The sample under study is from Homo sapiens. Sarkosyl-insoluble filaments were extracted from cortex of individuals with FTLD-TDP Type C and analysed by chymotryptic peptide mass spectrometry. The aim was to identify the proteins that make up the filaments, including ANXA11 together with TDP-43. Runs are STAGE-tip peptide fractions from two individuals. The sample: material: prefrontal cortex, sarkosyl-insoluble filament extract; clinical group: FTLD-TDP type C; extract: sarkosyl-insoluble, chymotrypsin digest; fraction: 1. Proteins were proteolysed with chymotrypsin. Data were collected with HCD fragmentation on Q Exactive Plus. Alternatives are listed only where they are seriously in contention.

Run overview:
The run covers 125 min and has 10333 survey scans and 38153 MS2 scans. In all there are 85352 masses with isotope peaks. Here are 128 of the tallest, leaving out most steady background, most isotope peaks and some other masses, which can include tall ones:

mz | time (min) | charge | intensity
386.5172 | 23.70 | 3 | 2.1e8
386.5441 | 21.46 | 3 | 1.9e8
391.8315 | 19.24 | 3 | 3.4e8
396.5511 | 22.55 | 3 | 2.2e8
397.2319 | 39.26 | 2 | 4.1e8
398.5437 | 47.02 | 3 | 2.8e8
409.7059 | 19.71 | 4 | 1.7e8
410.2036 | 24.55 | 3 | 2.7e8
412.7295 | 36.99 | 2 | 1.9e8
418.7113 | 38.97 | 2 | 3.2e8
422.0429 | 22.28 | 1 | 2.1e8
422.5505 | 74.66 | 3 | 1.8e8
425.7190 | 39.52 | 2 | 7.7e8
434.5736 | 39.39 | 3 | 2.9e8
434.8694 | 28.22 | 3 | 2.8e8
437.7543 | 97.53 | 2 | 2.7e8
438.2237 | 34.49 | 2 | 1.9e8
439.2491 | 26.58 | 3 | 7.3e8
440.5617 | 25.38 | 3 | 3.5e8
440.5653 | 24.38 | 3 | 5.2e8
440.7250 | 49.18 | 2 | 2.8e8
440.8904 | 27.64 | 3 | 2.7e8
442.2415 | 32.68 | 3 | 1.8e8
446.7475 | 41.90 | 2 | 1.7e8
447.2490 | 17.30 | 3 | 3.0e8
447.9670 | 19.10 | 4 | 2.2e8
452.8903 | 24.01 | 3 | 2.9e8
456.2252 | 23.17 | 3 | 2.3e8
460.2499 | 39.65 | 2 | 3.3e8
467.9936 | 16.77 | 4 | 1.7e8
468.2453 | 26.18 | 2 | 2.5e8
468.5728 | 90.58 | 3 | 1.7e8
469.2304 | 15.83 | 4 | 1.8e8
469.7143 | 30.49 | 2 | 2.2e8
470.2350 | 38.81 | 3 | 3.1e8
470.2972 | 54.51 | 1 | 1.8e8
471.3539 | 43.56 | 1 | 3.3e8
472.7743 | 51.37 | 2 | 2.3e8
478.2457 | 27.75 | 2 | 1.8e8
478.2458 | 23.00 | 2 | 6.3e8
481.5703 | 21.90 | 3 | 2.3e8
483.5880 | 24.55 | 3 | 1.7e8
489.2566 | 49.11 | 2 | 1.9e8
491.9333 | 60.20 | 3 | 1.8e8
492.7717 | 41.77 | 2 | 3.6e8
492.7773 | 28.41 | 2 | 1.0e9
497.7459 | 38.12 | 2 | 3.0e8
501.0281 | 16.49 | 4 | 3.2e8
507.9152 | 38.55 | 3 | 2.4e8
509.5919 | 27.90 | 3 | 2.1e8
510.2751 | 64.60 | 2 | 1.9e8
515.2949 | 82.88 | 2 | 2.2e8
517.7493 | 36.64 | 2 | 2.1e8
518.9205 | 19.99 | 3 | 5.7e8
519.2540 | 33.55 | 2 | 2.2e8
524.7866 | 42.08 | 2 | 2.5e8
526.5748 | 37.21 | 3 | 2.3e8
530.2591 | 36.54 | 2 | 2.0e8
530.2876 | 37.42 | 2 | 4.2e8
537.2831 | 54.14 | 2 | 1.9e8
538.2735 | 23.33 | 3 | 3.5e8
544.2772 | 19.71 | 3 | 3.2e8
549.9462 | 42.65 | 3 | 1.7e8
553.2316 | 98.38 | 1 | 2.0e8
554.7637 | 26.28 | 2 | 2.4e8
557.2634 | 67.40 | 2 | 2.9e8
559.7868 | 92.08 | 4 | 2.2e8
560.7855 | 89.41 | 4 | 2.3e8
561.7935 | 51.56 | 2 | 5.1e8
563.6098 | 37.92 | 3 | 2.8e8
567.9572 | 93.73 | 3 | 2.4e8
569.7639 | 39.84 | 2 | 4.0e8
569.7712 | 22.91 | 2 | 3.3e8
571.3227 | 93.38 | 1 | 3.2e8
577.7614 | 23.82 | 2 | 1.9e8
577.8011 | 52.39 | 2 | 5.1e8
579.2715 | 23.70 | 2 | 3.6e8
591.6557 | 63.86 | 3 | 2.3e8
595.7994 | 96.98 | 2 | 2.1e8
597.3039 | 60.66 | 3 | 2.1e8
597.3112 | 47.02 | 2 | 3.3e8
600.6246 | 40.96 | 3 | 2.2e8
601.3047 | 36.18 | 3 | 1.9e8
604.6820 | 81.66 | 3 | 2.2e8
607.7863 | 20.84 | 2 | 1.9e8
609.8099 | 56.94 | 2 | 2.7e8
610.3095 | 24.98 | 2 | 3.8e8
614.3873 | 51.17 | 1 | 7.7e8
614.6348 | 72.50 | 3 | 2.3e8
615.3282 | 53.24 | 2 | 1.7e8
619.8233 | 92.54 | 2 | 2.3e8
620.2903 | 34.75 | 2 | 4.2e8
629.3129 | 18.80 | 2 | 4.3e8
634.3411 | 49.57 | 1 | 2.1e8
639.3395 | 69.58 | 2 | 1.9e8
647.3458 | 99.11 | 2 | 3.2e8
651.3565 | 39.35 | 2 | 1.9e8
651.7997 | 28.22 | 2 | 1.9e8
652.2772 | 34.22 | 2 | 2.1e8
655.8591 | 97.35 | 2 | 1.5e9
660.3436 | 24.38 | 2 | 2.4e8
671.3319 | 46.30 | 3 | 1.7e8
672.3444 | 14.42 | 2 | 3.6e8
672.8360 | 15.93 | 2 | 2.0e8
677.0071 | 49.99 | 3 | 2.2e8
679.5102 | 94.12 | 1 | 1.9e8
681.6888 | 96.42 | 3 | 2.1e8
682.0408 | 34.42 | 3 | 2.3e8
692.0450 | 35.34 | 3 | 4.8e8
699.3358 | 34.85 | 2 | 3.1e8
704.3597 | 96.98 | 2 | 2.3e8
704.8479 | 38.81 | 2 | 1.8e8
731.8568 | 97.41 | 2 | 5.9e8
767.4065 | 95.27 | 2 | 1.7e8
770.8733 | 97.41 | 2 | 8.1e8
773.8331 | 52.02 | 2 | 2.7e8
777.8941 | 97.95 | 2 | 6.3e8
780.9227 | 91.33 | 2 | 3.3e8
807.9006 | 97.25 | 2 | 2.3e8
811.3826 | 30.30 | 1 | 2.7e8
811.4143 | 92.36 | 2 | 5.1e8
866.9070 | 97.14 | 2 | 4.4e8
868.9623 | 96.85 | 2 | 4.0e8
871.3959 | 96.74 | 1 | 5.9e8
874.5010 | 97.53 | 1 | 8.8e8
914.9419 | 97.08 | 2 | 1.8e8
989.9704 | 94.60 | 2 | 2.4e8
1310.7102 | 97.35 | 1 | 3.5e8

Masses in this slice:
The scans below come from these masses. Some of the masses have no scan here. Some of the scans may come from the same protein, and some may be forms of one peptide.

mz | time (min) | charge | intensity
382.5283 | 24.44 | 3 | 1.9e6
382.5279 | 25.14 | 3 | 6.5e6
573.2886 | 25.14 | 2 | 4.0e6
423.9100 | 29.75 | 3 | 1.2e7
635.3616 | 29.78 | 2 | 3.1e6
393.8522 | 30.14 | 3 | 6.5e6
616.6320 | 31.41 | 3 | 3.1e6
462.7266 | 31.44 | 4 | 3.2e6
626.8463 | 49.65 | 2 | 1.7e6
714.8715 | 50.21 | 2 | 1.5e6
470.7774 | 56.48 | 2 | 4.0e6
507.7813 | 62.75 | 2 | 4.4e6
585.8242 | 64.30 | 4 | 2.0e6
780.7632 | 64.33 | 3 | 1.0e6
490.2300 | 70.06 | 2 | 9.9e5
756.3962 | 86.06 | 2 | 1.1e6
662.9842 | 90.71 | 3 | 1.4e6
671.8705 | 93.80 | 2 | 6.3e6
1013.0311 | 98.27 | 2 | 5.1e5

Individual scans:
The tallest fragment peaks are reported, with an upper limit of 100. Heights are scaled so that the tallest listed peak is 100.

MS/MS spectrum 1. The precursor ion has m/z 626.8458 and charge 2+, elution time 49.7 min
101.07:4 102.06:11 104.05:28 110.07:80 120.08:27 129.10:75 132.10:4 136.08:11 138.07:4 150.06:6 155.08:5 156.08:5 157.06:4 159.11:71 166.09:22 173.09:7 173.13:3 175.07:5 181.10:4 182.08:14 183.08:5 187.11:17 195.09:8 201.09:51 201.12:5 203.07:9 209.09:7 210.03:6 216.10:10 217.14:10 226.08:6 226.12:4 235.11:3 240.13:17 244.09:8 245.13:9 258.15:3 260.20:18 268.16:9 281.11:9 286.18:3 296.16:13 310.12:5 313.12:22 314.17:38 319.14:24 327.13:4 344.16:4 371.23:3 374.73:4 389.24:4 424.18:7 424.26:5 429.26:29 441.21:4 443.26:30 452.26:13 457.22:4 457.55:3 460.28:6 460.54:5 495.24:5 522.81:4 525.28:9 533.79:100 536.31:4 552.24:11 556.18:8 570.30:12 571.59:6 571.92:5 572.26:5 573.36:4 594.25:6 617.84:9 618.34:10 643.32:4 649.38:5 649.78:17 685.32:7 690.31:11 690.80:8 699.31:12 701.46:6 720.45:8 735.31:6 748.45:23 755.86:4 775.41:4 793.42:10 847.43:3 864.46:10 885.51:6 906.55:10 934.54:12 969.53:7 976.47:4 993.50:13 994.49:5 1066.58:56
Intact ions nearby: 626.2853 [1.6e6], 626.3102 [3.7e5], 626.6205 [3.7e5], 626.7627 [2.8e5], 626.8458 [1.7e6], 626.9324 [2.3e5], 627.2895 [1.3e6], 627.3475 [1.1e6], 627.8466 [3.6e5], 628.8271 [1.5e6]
Best candidate: (pyro)-QPSQQKLAEKL
Match probability: 0.90
Also possible: nothing close
Fragment assignments:
imm(Q) 101.07
imm(E) 102.06
y1 132.10
a2 181.10
b2 209.09
y2 260.20
y3-18 371.23
y3 389.24
b4 424.18
y4-17 443.26
y4 460.28
y9(2+) 522.81
b5 552.24
y5 573.36
parent-18(2+) 617.84
parent-18(2+) isotope 618.34
y6 701.46
b7-18 775.41
b7 793.42
b8-17 847.43
b8 864.46
b9-17 976.47
b9 993.50

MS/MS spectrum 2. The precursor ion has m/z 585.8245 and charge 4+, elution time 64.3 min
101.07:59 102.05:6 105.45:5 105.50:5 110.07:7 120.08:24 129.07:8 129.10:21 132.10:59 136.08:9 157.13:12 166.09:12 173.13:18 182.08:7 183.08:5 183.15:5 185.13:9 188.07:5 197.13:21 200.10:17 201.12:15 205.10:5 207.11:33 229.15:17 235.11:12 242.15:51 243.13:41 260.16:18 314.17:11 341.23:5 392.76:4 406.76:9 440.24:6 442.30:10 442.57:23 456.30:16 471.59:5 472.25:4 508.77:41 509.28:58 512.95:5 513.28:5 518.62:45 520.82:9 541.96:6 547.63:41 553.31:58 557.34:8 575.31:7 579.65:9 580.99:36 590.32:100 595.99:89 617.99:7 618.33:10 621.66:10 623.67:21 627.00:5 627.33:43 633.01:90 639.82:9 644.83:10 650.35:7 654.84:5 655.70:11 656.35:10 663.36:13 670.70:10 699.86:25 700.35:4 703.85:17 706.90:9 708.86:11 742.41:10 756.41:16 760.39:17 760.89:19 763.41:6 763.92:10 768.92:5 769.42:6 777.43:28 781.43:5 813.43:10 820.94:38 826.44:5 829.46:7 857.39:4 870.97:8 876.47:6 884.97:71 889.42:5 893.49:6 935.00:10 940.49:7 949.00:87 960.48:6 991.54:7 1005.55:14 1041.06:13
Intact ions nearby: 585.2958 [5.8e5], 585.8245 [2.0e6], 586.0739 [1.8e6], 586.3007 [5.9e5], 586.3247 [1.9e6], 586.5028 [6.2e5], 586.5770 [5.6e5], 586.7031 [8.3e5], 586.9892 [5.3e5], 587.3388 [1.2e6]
Best candidate: IVRKFPAVETRN(deam)NNQQLAQL
Match probability: 0.60
Also possible: IVRKFPAVETRNN(deam)NQQLAQL (prob. 0.25); IVRKFPAVETRNNN(deam)QQLAQL (prob. 0.05)
Fragment assignments under the best match:
imm(Q) 101.07
imm(E) 102.05
imm(F) 120.08
y1 132.10
y2-18 242.15
y2-17 243.13
y2 260.16
y3-17 314.17
b7(2+) 406.76
b8(2+) 456.30
b9(2+) 520.82
b14(3+) 547.63
b15(3+) 590.32
b16(3+) 633.01
b17(3+) 670.70
b12(2+) 706.90
b13(2+) 763.92
b14(2+) 820.94
b15(2+) 884.97
b16-17(2+) 940.49
b16(2+) 949.00
b17(2+) 1005.55
b18(2+) 1041.06

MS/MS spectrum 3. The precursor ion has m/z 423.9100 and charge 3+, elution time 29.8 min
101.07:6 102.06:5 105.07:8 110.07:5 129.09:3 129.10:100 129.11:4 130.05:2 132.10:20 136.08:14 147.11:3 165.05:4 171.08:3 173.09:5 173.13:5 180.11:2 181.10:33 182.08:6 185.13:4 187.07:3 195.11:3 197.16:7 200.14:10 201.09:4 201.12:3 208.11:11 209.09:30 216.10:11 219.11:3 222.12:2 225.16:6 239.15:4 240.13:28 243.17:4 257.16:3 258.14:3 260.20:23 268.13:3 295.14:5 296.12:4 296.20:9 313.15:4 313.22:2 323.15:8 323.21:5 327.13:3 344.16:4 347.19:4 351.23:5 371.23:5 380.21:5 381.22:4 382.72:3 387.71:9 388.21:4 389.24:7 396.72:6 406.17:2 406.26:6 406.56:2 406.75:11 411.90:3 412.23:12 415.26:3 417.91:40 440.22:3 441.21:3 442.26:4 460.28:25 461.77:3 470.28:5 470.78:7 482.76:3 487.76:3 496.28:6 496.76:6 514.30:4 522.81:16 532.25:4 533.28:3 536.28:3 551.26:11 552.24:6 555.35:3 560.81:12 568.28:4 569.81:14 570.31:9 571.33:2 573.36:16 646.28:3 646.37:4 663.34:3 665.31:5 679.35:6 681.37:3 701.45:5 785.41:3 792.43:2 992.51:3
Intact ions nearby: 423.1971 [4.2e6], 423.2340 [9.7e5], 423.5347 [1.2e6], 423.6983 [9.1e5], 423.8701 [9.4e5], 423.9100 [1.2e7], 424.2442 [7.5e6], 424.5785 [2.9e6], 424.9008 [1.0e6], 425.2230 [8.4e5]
Compared with scan 1, the neutral mass is about 17.03 Da heavier. Shared peaks include that scan's y1, y2, y3, y4, y5, y6 and y9(2+). Moved by the same mass: that scan's b4 to 441.21.
Best candidate: QPSQQKLAEKL
Match probability: 0.99
Also possible: nothing close
Fragment assignments:
a1 101.07
imm(E) 102.06
y1 132.10
int AE-28 173.09
int LA 185.13
int AE 201.09
b2-18 208.11
b2-17 209.09
int SQ 216.10
int EK-18 240.13
y2-17 243.17
int QK 257.16
int EK 258.14
y2 260.20
b3-18 295.14
b3-17 296.12
b3 313.15
int KLA 313.22
int SQQ 344.16
y6(2+) 351.23
y3-18 371.23
y10(3+) 381.22
y3 389.24
b7-18(2+) 396.72
y7-18(2+) 406.26
y7-17(2+) 406.75
y7(2+) 415.26
parent-18(3+) 417.91
b4 441.21
y4-18 442.26
y4 460.28
y8-18(2+) 470.28
y8-17(2+) 470.78
b9-18(2+) 496.76
y9-17(2+) 514.30
y9(2+) 522.81
b5-18 551.26
b5-17 552.24
y5-18 555.35
b10-18(2+) 560.81
b10(2+) 569.81
y10(2+) 571.33
y5 573.36
b6-18 679.35
y6 701.45
b7-18 792.43
b9-18 992.51

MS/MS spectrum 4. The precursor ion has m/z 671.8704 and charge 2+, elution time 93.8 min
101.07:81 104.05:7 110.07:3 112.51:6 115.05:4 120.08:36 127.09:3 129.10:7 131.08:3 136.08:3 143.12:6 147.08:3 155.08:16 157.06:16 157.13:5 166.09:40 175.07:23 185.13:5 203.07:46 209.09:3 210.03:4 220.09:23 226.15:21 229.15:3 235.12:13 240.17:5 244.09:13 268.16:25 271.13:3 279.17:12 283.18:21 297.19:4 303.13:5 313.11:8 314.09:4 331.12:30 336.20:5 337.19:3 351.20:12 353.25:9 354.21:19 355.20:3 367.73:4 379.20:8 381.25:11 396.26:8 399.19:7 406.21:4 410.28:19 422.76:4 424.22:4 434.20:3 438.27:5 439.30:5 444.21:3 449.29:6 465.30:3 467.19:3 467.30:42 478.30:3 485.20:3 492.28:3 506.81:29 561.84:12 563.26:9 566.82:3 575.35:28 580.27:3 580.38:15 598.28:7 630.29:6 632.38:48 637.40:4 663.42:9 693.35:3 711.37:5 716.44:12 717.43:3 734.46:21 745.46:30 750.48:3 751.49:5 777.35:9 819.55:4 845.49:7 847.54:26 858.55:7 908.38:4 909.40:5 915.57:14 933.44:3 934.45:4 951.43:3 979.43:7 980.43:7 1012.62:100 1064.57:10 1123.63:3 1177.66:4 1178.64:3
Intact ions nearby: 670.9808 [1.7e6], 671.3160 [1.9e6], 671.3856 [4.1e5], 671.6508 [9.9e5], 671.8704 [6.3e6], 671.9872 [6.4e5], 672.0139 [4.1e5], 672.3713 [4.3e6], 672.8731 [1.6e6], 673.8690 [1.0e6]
Best candidate: SDQPGLLGPKALF
Match probability: 0.99
Also possible: nothing close
Fragment assignments:
imm(Q) 101.07
imm(F) 120.08
int PG-28 127.09
int PG 155.08
int AL-28 157.13
y1 166.09
a2 175.07
int AL 185.13
b2 203.07
int PK 226.15
int DQ 244.09
int PGL 268.16
y2 279.17
int GPK 283.18
int PKA 297.19
a3 303.13
b3-18 313.11
b3-17 314.09
b3 331.12
int GPKA 354.21
int PGLL 381.25
int LGPK 396.26
int PKAL 410.28
int PGLLG 438.27
b5-18 467.19
y4 478.30
b5 485.20
y10(2+) 506.81
y5 575.35
b6-18 580.27
b6 598.28
y6 632.38
b7-18 693.35
b7 711.37
y7 745.46
y8 858.55
y9 915.57
y10 1012.62
b11 1064.57
b12 1177.66

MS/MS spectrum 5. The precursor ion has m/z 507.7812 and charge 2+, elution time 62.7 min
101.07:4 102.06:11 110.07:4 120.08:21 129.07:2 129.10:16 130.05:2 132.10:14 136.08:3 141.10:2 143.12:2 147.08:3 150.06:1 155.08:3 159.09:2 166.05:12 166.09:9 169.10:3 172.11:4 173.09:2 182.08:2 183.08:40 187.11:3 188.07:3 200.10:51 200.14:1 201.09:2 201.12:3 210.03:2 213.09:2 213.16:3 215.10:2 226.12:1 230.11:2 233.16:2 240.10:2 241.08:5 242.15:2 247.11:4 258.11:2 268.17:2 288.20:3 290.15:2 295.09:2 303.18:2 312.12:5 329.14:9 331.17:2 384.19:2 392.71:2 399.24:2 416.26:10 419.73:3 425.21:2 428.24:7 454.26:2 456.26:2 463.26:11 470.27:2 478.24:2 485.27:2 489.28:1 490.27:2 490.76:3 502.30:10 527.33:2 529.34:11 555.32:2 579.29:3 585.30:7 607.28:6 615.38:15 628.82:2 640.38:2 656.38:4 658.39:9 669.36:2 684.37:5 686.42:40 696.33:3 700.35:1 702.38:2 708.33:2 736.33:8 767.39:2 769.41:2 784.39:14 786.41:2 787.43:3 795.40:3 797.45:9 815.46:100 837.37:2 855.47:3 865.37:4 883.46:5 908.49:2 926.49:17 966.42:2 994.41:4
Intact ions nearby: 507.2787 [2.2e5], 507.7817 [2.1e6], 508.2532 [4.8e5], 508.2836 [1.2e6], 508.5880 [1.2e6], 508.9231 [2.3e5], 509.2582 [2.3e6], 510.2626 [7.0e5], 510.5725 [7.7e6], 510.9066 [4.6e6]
Best candidate: AQEALRDVL
Match probability: 0.99
Also possible: nothing close
Fragment assignments:
imm(Q) 101.07
imm(E) 102.06
y1 132.10
a2 172.11
int EA-28 173.09
b2-17 183.08
int DV-28 187.11
b2 200.10
int EA 201.09
y2-18 213.16
int DV 215.10
int QE-28 230.11
int QE-18 240.10
int QE 258.11
b3-17 312.12
b3 329.14
b7-17(2+) 384.19
int ALRD 456.26
y8-18(2+) 463.26
int EALR 470.27
y4-17 485.27
y4 502.30
y5 615.38
b6 669.36
y6 686.42
b7 784.39
y7-18 797.45
y7 815.46
a8 855.47
b8 883.46
y8-17 926.49

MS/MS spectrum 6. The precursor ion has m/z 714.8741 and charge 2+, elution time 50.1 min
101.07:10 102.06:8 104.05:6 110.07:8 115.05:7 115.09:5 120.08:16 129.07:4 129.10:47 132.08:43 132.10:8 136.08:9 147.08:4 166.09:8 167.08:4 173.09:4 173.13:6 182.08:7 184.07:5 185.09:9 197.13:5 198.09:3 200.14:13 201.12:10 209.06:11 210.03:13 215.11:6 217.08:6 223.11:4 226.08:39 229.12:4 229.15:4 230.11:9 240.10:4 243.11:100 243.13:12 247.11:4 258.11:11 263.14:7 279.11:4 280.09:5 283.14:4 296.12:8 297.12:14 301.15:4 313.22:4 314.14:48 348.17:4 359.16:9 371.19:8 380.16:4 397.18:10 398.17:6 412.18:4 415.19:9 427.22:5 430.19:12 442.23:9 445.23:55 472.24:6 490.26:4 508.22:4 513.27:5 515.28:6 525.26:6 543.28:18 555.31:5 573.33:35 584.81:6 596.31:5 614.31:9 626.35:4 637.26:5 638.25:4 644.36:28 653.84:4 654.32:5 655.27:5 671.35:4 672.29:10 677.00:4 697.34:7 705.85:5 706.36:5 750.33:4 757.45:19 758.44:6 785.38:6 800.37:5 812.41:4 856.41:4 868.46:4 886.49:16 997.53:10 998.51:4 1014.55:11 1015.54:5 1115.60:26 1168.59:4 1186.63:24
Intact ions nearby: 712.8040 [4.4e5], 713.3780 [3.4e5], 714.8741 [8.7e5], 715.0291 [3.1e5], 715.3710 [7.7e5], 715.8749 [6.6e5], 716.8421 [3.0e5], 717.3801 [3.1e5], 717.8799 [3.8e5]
Best candidate: NQATQEIAKPSEL
Match probability: 0.90
Also possible: nothing close
Fragment assignments:
imm(Q) 101.07
imm(E) 102.06
y1 132.10
int PS-18 167.08
int AT 173.09
int PS 185.09
int AK 200.14
a2 215.11
int SE 217.08
b2-17 226.08
int TQ 230.11
int QE-18 240.10
b2 243.11
y2-18 243.13
int QE 258.11
int QAT-18 283.14
b3-17 297.12
int QAT 301.15
int IAK 313.22
b3 314.14
y3 348.17
int TQE 359.16
int QEI 371.19
b4-18 397.18
b4-17 398.17
b4 415.19
y4-18 427.22
int ATQE 430.19
int QEIA 442.23
y4 445.23
int TQEI 472.24
y5-18 555.31
y5 573.33
b11(2+) 584.81
y6-18 626.35
y6 644.36
b6-17 655.27
b6 672.29
parent-17(2+) 706.36
y7 757.45
b7 785.38
b8 856.41
y8 886.49
y9-17 997.53
y9 1014.55
y10 1115.60
b11 1168.59
y11 1186.63

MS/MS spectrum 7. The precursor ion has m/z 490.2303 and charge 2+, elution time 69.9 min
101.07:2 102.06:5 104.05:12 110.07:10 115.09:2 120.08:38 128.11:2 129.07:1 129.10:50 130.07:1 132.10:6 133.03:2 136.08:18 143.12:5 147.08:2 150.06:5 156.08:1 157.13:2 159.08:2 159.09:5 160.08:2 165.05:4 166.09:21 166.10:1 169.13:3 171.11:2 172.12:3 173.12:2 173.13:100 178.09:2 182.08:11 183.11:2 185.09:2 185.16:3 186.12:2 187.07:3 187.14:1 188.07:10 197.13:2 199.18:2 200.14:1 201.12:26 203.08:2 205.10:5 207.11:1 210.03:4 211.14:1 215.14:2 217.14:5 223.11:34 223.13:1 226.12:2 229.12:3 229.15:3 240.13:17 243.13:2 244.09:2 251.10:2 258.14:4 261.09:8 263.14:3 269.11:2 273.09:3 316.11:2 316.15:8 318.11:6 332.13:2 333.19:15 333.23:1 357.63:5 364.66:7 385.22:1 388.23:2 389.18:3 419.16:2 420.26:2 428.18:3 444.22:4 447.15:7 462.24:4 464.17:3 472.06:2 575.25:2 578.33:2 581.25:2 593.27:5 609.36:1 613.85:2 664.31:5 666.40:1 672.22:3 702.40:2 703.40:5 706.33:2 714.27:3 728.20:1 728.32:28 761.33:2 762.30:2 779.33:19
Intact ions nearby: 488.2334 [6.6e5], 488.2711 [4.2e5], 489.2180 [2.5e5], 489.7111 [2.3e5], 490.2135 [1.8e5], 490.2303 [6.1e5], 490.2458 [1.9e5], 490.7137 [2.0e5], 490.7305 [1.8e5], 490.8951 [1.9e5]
Best candidate: SLDAMEKW
Match probability: 0.99
Also possible: nothing close
Fragment assignments:
imm(E) 102.06
imm(M) 104.05
imm(W) 159.09
a2 173.13
b2-18 183.11
b2 201.12
y1 205.10
b3 316.15
int DAM 318.11
int AME 332.13
y2 333.19
int MEK 389.18
y3-18 444.22
int DAME 447.15
y3 462.24
y4 593.27
y5 664.31
y6-18 761.33
y6-17 762.30
y6 779.33

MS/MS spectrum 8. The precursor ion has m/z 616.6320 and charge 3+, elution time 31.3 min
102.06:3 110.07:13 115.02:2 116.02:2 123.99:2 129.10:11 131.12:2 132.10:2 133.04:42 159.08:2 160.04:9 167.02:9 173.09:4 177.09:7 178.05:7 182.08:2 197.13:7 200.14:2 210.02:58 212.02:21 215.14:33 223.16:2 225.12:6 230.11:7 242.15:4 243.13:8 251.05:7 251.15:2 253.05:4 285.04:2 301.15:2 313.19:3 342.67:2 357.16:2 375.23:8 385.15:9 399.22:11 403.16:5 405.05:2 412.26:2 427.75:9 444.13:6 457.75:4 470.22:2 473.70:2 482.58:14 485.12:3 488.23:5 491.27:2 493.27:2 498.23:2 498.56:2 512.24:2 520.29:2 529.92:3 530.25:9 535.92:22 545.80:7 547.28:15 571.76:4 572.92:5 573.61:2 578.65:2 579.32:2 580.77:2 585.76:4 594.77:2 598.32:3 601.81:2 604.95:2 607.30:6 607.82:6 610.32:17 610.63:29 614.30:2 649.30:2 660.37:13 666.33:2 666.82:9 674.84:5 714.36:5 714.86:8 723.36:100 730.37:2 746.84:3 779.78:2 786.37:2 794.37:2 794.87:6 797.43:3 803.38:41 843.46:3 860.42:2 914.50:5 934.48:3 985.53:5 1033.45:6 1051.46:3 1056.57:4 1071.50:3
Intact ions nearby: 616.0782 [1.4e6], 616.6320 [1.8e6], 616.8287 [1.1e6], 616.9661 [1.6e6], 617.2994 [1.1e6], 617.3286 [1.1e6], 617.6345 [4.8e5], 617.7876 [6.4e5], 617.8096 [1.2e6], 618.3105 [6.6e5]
Best candidate: ELC(cam)PEERHHIGDRSL
Match probability: 0.99
Also possible: nothing close
Fragment assignments:
a1 102.06
imm(H) 110.07
y1 132.10
imm(C(cam)) 133.04
a2 215.14
int HI-28 223.16
b2-18 225.12
b2 243.13
int HI 251.15
y3 375.23
b3-18 385.15
y7(2+) 399.22
b3 403.16
y12(3+) 482.58
int PEER 512.24
y13(3+) 535.92
y9(2+) 545.80
y5 547.28
b9-18(2+) 585.76
b9(2+) 594.77
y10-17(2+) 601.81
y10(2+) 610.32
parent-18(3+) 610.63
int PEERH 649.30
y6 660.37
y11-17(2+) 666.33
y11(2+) 674.84
y12-18(2+) 714.36
y12-17(2+) 714.86
y12(2+) 723.36
y13-18(2+) 794.37
y13-17(2+) 794.87
y7 797.43
y13(2+) 803.38
y8 934.48
b8-18 1033.45
b8 1051.46

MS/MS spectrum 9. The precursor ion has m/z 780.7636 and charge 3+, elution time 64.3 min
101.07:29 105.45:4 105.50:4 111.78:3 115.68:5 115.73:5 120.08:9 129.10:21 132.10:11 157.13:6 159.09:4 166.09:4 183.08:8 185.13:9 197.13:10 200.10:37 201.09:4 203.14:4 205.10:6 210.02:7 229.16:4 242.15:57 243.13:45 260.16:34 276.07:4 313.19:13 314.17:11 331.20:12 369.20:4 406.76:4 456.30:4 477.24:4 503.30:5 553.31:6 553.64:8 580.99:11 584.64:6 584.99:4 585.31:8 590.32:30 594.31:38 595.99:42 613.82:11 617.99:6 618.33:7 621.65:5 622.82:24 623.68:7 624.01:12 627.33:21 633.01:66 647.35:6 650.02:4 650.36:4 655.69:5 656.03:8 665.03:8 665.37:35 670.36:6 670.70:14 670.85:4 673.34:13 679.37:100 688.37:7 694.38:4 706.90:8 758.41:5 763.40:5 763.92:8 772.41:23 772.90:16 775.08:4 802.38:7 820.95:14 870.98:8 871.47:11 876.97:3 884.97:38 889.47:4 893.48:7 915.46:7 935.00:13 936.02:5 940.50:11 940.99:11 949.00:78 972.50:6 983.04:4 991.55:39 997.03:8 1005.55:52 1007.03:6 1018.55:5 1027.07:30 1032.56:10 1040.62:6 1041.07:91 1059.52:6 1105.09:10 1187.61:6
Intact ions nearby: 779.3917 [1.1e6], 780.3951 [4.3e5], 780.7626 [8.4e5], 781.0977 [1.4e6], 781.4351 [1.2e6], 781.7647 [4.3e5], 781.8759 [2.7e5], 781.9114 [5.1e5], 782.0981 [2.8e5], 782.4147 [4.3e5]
Best candidate: IVRKFPAVETRN(deam)NNQQLAQL
Match probability: 0.75
Also possible: IVRKFPAVETRNN(deam)NQQLAQL (prob. 0.10); IVRKFPAVETR(cit)NNNQQLAQL (prob. 0.05)
Fragment assignments under the best match:
imm(Q) 101.07
imm(F) 120.08
y1 132.10
y2-18 242.15
y2-17 243.13
y2 260.16
y3-18 313.19
y3-17 314.17
y3 331.20
b7(2+) 406.76
b8(2+) 456.30
b12(2+) 706.90
b13(2+) 763.92
parent-17(3+) 775.08
b14(2+) 820.95
b15(2+) 884.97
b16-17(2+) 940.50
b16(2+) 949.00
b17-17(2+) 997.03
b17(2+) 1005.55
b18-17(2+) 1032.56
b9 1040.62
b18(2+) 1041.07
b19(2+) 1105.09

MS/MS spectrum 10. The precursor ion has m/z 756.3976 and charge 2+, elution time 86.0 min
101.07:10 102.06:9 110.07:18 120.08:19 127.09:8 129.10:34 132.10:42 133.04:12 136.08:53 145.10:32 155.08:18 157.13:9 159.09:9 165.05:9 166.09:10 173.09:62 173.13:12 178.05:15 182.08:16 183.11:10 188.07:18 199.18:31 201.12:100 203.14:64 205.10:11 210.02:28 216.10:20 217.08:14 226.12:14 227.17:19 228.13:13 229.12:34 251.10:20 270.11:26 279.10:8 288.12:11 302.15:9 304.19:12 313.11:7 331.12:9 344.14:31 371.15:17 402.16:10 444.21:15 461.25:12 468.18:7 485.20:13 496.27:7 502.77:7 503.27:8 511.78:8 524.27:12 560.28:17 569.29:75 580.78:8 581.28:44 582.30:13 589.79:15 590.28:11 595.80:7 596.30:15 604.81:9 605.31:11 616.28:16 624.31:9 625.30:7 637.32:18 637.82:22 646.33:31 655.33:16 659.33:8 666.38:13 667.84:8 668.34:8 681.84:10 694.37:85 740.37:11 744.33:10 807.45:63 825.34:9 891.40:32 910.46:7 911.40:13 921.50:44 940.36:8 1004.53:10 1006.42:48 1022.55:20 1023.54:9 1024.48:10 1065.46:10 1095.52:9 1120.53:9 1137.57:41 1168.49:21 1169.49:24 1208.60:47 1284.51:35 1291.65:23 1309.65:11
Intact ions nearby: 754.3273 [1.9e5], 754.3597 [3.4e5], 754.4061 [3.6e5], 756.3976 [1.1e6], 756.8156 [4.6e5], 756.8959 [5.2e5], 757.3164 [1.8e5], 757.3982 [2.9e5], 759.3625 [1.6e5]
Best candidate: ILC(cam)HGILNTDATAL
Match probability: 0.99
Also possible: nothing close
Fragment assignments:
imm(H) 110.07
y1 132.10
imm(C(cam)) 133.04
int AT-28 145.10
int AT-18 155.08
int AT 173.09
a2 199.18
y2 203.14
int NT 216.10
int TD 217.08
b2 227.17
int LN 228.13
int TDA-18 270.11
int TDA 288.12
y3 304.19
int NTD-18 313.11
int NTD 331.12
int NTDA 402.16
int LNTD 444.21
b8(2+) 461.25
a4 496.27
b9-18(2+) 502.77
b9-17(2+) 503.27
b9(2+) 511.78
b4 524.27
b10-18(2+) 560.28
b10(2+) 569.29
b5 581.28
b11-18(2+) 595.80
b11-17(2+) 596.30
b11(2+) 604.81
b11(2+) isotope 605.31
b12-18(2+) 646.33
b12(2+) 655.33
b13-18(2+) 681.84
b6 694.37
b7 807.45
b8 921.50
b9-18 1004.53
b9 1022.55
b10-17 1120.53
b10 1137.57
b11 1208.60
b12-18 1291.65
b12 1309.65

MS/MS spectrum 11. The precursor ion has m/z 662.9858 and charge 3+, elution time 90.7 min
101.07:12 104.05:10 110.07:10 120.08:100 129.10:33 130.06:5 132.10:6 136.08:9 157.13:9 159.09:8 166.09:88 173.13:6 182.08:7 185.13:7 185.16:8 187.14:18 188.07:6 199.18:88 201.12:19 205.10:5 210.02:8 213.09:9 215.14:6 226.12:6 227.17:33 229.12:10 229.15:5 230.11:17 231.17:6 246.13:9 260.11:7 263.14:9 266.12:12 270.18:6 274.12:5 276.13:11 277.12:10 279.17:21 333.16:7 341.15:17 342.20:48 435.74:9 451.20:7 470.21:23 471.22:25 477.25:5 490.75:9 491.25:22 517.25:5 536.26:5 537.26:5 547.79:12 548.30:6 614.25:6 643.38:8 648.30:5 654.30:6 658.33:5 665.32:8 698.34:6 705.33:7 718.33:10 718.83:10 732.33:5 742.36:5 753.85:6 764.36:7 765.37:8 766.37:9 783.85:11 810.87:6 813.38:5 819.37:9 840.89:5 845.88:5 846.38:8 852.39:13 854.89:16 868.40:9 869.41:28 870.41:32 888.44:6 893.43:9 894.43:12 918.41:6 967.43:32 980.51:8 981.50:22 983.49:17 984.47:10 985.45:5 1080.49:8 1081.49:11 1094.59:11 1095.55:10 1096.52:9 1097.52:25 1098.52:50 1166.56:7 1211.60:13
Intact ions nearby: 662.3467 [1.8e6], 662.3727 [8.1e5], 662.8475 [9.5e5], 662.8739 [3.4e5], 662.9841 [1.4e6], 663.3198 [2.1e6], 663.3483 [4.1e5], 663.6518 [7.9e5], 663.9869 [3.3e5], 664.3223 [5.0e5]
Best candidate: TQMRTSFDKPDQMAALF
Match probability: 0.99
Also possible: nothing close
Fragment assignments:
imm(Q) 101.07
imm(M) 104.05
imm(F) 120.08
y1 166.09
b2-17 213.09
b2 230.11
int MAA 274.12
y2 279.17
a3 333.16
int PDQ 341.15
b4 517.25
int PDQMAA 614.25
b11(2+) 654.30
b6 705.33
b12(2+) 718.33
b12(2+) isotope 718.83
b13(2+) 783.85
b14-17(2+) 810.87
b14(2+) 819.37
b15-18(2+) 845.88
b15-17(2+) 846.38
b7 852.39
b15(2+) 854.89
y15-18(2+) 870.41
b8 967.43

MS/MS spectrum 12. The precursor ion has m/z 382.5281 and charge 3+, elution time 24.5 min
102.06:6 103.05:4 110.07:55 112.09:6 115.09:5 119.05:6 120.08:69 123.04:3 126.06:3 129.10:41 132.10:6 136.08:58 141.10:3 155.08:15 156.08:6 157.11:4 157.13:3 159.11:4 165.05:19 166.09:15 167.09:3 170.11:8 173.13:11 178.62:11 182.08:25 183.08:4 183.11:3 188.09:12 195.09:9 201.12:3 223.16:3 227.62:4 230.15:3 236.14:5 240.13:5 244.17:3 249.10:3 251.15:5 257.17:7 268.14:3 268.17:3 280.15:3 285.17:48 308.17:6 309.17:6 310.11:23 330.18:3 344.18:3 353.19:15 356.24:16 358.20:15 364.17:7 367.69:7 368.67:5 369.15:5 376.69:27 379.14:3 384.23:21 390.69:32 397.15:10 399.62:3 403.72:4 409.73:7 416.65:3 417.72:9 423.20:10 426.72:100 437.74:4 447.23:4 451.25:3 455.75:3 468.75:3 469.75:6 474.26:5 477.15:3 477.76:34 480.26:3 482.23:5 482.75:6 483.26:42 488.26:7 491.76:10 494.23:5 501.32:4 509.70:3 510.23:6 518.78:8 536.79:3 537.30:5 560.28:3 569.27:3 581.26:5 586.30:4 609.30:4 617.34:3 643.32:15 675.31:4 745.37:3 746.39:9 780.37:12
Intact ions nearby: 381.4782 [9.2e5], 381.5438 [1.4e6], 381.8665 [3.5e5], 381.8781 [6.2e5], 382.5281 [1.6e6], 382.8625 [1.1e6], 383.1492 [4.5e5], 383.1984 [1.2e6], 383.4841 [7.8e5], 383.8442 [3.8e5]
Best candidate: RQVSN(deam)GHIAY
Match probability: 0.99
Also possible: nothing close
Fragment assignments:
imm(H) 110.07
imm(R-17) 112.09
imm(Y) 136.08
y1 182.08
b4-17(2+) 227.62
b4(2+) 236.14
a2 257.17
b2-17 268.14
b2 285.17
int GHI 308.17
int N(deam)GH 310.11
a3 356.24
b3 384.23
b7(2+) 390.69
int SN(deam)GH 397.15
int N(deam)GHI 423.20
b8(2+) 447.23
b9(2+) 482.75
y5 560.28
b5-17 569.27
b5 586.30
b6 643.32
y6 675.31
b7 780.37

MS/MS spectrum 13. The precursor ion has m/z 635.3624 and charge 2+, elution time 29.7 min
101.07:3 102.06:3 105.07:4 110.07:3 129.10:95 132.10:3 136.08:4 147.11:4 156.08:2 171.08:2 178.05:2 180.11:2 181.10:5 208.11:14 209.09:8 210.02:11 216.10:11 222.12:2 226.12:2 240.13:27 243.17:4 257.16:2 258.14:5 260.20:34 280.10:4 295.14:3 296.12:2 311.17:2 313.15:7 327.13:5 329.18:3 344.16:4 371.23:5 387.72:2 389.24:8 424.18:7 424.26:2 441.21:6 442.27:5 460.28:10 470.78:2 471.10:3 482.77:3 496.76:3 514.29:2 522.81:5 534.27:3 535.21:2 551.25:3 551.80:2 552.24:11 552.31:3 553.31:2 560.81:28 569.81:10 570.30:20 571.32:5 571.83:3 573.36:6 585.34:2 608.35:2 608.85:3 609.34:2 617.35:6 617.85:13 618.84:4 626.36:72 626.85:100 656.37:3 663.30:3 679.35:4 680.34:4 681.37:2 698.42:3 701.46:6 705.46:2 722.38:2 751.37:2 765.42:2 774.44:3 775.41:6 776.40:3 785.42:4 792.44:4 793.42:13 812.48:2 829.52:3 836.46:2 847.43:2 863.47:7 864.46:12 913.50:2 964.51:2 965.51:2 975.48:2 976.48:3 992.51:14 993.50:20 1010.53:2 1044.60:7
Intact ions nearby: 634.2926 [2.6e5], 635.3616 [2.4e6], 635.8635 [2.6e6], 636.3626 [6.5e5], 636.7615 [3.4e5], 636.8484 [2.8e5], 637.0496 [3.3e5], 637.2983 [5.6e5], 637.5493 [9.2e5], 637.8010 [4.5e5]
The same neutral mass as scan 3, at another charge and at about the same time. Shared peaks include scan 3's b10(2+), y1, y2, y3, y4, y5, y6 and y9(2+).
Best candidate: QPSQQKLAEKL
Match probability: 0.99
Also possible: nothing close
Fragment assignments:
a1 101.07
imm(E) 102.06
y1 132.10
b2-18 208.11
b2-17 209.09
int SQ 216.10
b2 226.12
int EK-18 240.13
y2-17 243.17
int QK 257.16
int EK 258.14
y2 260.20
b3-18 295.14
b3-17 296.12
int AEK-18 311.17
b3 313.15
int AEK 329.18
int SQQ 344.16
y3-18 371.23
y3 389.24
b4-17 424.18
b4 441.21
y4-18 442.27
y4 460.28
y8-17(2+) 470.78
b9-18(2+) 496.76
y9-17(2+) 514.29
y9(2+) 522.81
b5-18 551.25
b5-17 552.24
b10-18(2+) 560.81
b10(2+) 569.81
y5 573.36
parent-18(2+) 626.36
parent-17(2+) 626.85
b6-18 679.35
b6-17 680.34
y6 701.46
b7-18 792.44
b7-17 793.42
y7-17 812.48
y7 829.52
b8-18 863.47
b8-17 864.46
b9-18 992.51
b9-17 993.50
b9 1010.53
y9 1044.60

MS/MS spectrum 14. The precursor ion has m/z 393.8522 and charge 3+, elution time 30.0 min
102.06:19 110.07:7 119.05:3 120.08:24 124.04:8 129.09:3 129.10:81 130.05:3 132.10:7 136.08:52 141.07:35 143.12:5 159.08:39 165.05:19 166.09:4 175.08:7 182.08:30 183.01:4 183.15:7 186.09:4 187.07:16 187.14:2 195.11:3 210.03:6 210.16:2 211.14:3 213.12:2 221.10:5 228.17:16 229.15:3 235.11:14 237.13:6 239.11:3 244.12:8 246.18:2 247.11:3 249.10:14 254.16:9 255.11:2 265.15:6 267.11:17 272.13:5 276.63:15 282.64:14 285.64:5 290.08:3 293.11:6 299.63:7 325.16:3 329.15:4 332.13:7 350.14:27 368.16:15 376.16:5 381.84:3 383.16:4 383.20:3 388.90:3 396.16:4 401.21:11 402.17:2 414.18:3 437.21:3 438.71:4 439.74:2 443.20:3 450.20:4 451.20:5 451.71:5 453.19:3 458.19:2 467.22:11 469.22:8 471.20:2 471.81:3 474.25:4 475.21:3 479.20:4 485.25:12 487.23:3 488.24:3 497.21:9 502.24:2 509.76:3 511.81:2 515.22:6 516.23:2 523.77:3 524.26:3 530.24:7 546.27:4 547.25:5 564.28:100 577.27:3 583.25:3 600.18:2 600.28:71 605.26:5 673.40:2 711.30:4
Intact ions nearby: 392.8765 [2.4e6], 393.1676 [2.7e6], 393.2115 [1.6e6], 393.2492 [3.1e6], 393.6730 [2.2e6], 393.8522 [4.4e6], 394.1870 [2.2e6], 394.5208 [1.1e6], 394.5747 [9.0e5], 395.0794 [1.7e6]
Best candidate: EHTFTPREY
Match probability: 0.98
Also possible: nothing close
Fragment assignments:
a1 102.06
imm(H) 110.07
imm(F) 120.08
imm(Y) 136.08
y1 182.08
a2 239.11
b2-18 249.10
b2 267.11
y4(2+) 282.64
y2-18 293.11
b5-18(2+) 299.63
b3-18 350.14
b3 368.16
int PRE 383.20
y3-17 450.20
y3 467.22
a4 487.23
b4-18 497.21
b4 515.22
y4-18 546.27
y4-17 547.25
y4 564.28

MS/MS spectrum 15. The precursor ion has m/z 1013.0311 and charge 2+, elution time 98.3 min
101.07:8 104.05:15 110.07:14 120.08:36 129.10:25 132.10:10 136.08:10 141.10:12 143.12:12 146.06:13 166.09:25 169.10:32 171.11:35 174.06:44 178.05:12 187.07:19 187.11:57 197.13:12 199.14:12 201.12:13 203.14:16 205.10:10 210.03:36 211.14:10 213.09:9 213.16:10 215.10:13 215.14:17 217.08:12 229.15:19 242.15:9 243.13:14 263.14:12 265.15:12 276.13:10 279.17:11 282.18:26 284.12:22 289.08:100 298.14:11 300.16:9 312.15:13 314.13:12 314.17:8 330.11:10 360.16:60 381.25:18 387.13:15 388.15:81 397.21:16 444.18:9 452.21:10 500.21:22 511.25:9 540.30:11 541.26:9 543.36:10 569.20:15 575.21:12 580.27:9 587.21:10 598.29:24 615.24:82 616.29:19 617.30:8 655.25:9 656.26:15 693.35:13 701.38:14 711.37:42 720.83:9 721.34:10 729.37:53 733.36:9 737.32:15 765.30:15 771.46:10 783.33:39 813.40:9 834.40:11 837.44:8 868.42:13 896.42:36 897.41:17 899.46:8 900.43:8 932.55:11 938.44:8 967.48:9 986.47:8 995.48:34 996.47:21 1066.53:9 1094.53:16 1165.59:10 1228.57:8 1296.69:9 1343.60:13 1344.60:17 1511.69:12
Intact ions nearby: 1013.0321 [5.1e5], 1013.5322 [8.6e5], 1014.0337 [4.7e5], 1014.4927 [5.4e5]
Best candidate: ELSSAAGLPC(cam)EIDPALVVAL
Match probability: 0.90
Also possible: nothing close
Fragment assignments:
y1 132.10
y2 203.14
a2 215.14
b2 243.13
b3-18 312.15
b6-18 541.26
b7-18 598.29
b7 616.29
a8 701.38
b8-18 711.37
b8 729.37
b10 986.47
b12 1228.57
y12 1296.69
b13 1343.60
b15 1511.69

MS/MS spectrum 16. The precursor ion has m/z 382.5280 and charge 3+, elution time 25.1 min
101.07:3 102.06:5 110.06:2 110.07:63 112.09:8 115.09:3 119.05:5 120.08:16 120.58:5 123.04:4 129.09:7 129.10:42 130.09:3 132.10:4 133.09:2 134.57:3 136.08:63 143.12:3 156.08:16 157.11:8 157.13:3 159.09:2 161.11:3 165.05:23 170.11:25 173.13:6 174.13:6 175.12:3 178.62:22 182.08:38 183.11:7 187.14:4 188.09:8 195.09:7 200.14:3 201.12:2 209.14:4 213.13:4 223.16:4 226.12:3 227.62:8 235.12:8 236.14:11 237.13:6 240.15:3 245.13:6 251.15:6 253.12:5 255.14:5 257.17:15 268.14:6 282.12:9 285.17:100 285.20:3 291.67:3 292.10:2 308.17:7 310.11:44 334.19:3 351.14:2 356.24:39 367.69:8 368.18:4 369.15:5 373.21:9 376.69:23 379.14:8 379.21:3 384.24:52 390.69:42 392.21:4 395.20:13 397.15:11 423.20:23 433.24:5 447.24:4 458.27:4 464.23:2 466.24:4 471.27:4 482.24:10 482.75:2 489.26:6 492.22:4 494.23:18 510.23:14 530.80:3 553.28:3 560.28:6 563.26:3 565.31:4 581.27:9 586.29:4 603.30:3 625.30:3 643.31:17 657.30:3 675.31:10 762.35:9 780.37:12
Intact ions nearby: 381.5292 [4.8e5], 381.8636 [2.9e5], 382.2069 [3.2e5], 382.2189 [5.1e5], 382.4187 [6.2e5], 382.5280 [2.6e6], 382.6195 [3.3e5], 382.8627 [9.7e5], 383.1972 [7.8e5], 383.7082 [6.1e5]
The same precursor as scan 12. Shared peaks include scan 12's b6, b7, b7(2+), b8(2+), b9(2+), y1, y5 and y6.
Best candidate: RQVSN(deam)GHIAY
Match probability: 0.99
Also possible: nothing close
Fragment assignments:
imm(Q) 101.07
imm(H) 110.07
imm(R-17) 112.09
b2-17(2+) 134.57
imm(Y) 136.08
y1 182.08
int GH 195.09
int HI-28 223.16
b4-17(2+) 227.62
b4(2+) 236.14
int HI 251.15
y2 253.12
a2 257.17
b2-17 268.14
b2 285.17
int GHI 308.17
int N(deam)GH 310.11
a3 356.24
int GHIA 379.21
b3 384.24
b7(2+) 390.69
int SN(deam)GH 397.15
int N(deam)GHI 423.20
b8(2+) 447.24
b4 471.27
b9(2+) 482.75
y5 560.28
b5 586.29
b6-18 625.30
b6 643.31
y6 675.31
y7 762.35
b7 780.37

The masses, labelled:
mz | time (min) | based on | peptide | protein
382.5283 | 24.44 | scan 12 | RQVSN(deam)GHIAY | NCKAP1
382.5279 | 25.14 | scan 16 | RQVSN(deam)GHIAY | NCKAP1
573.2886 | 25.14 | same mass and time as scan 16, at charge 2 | RQVSN(deam)GHIAY | NCKAP1
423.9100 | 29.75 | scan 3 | QPSQQKLAEKL | NCKAP1
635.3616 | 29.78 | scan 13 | QPSQQKLAEKL | NCKAP1
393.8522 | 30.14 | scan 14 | EHTFTPREY | NCKAP1
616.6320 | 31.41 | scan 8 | ELC(cam)PEERHHIGDRSL | NCKAP1
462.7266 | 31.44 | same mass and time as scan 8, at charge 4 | ELC(cam)PEERHHIGDRSL | NCKAP1
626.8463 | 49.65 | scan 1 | (pyro)-QPSQQKLAEKL | NCKAP1
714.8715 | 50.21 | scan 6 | NQATQEIAKPSEL | NCKAP1
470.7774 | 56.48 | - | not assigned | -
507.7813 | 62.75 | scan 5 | AQEALRDVL | NCKAP1
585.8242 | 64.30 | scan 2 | IVRKFPAVETRN(deam)NNQQLAQL (site uncertain) | NCKAP1
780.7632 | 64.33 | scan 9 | IVRKFPAVETRN(deam)NNQQLAQL (site uncertain) | NCKAP1
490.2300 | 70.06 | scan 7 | SLDAMEKW | NCKAP1
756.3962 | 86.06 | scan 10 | ILC(cam)HGILNTDATAL | NCKAP1
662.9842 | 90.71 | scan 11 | TQMRTSFDKPDQMAALF | NCKAP1
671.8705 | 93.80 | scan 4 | SDQPGLLGPKALF | NCKAP1
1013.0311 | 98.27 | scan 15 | ELSSAAGLPC(cam)EIDPALVVAL | NCKAP1

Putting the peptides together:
- Scans 1, 2, 3, 4, 5, 6, 7, 8, 9, 10, 11, 12, 13, 14, 15 and 16: 12 peptides of Nck-associated protein 1 (NCKAP1, Q9Y2A7). These scans cover residues 7-17, 60-79, 254-261, 267-280, 358-370, 582-596, 699-707, 727-739, 798-807, 878-894, 920-928 and 960-979 of its 1128 residues.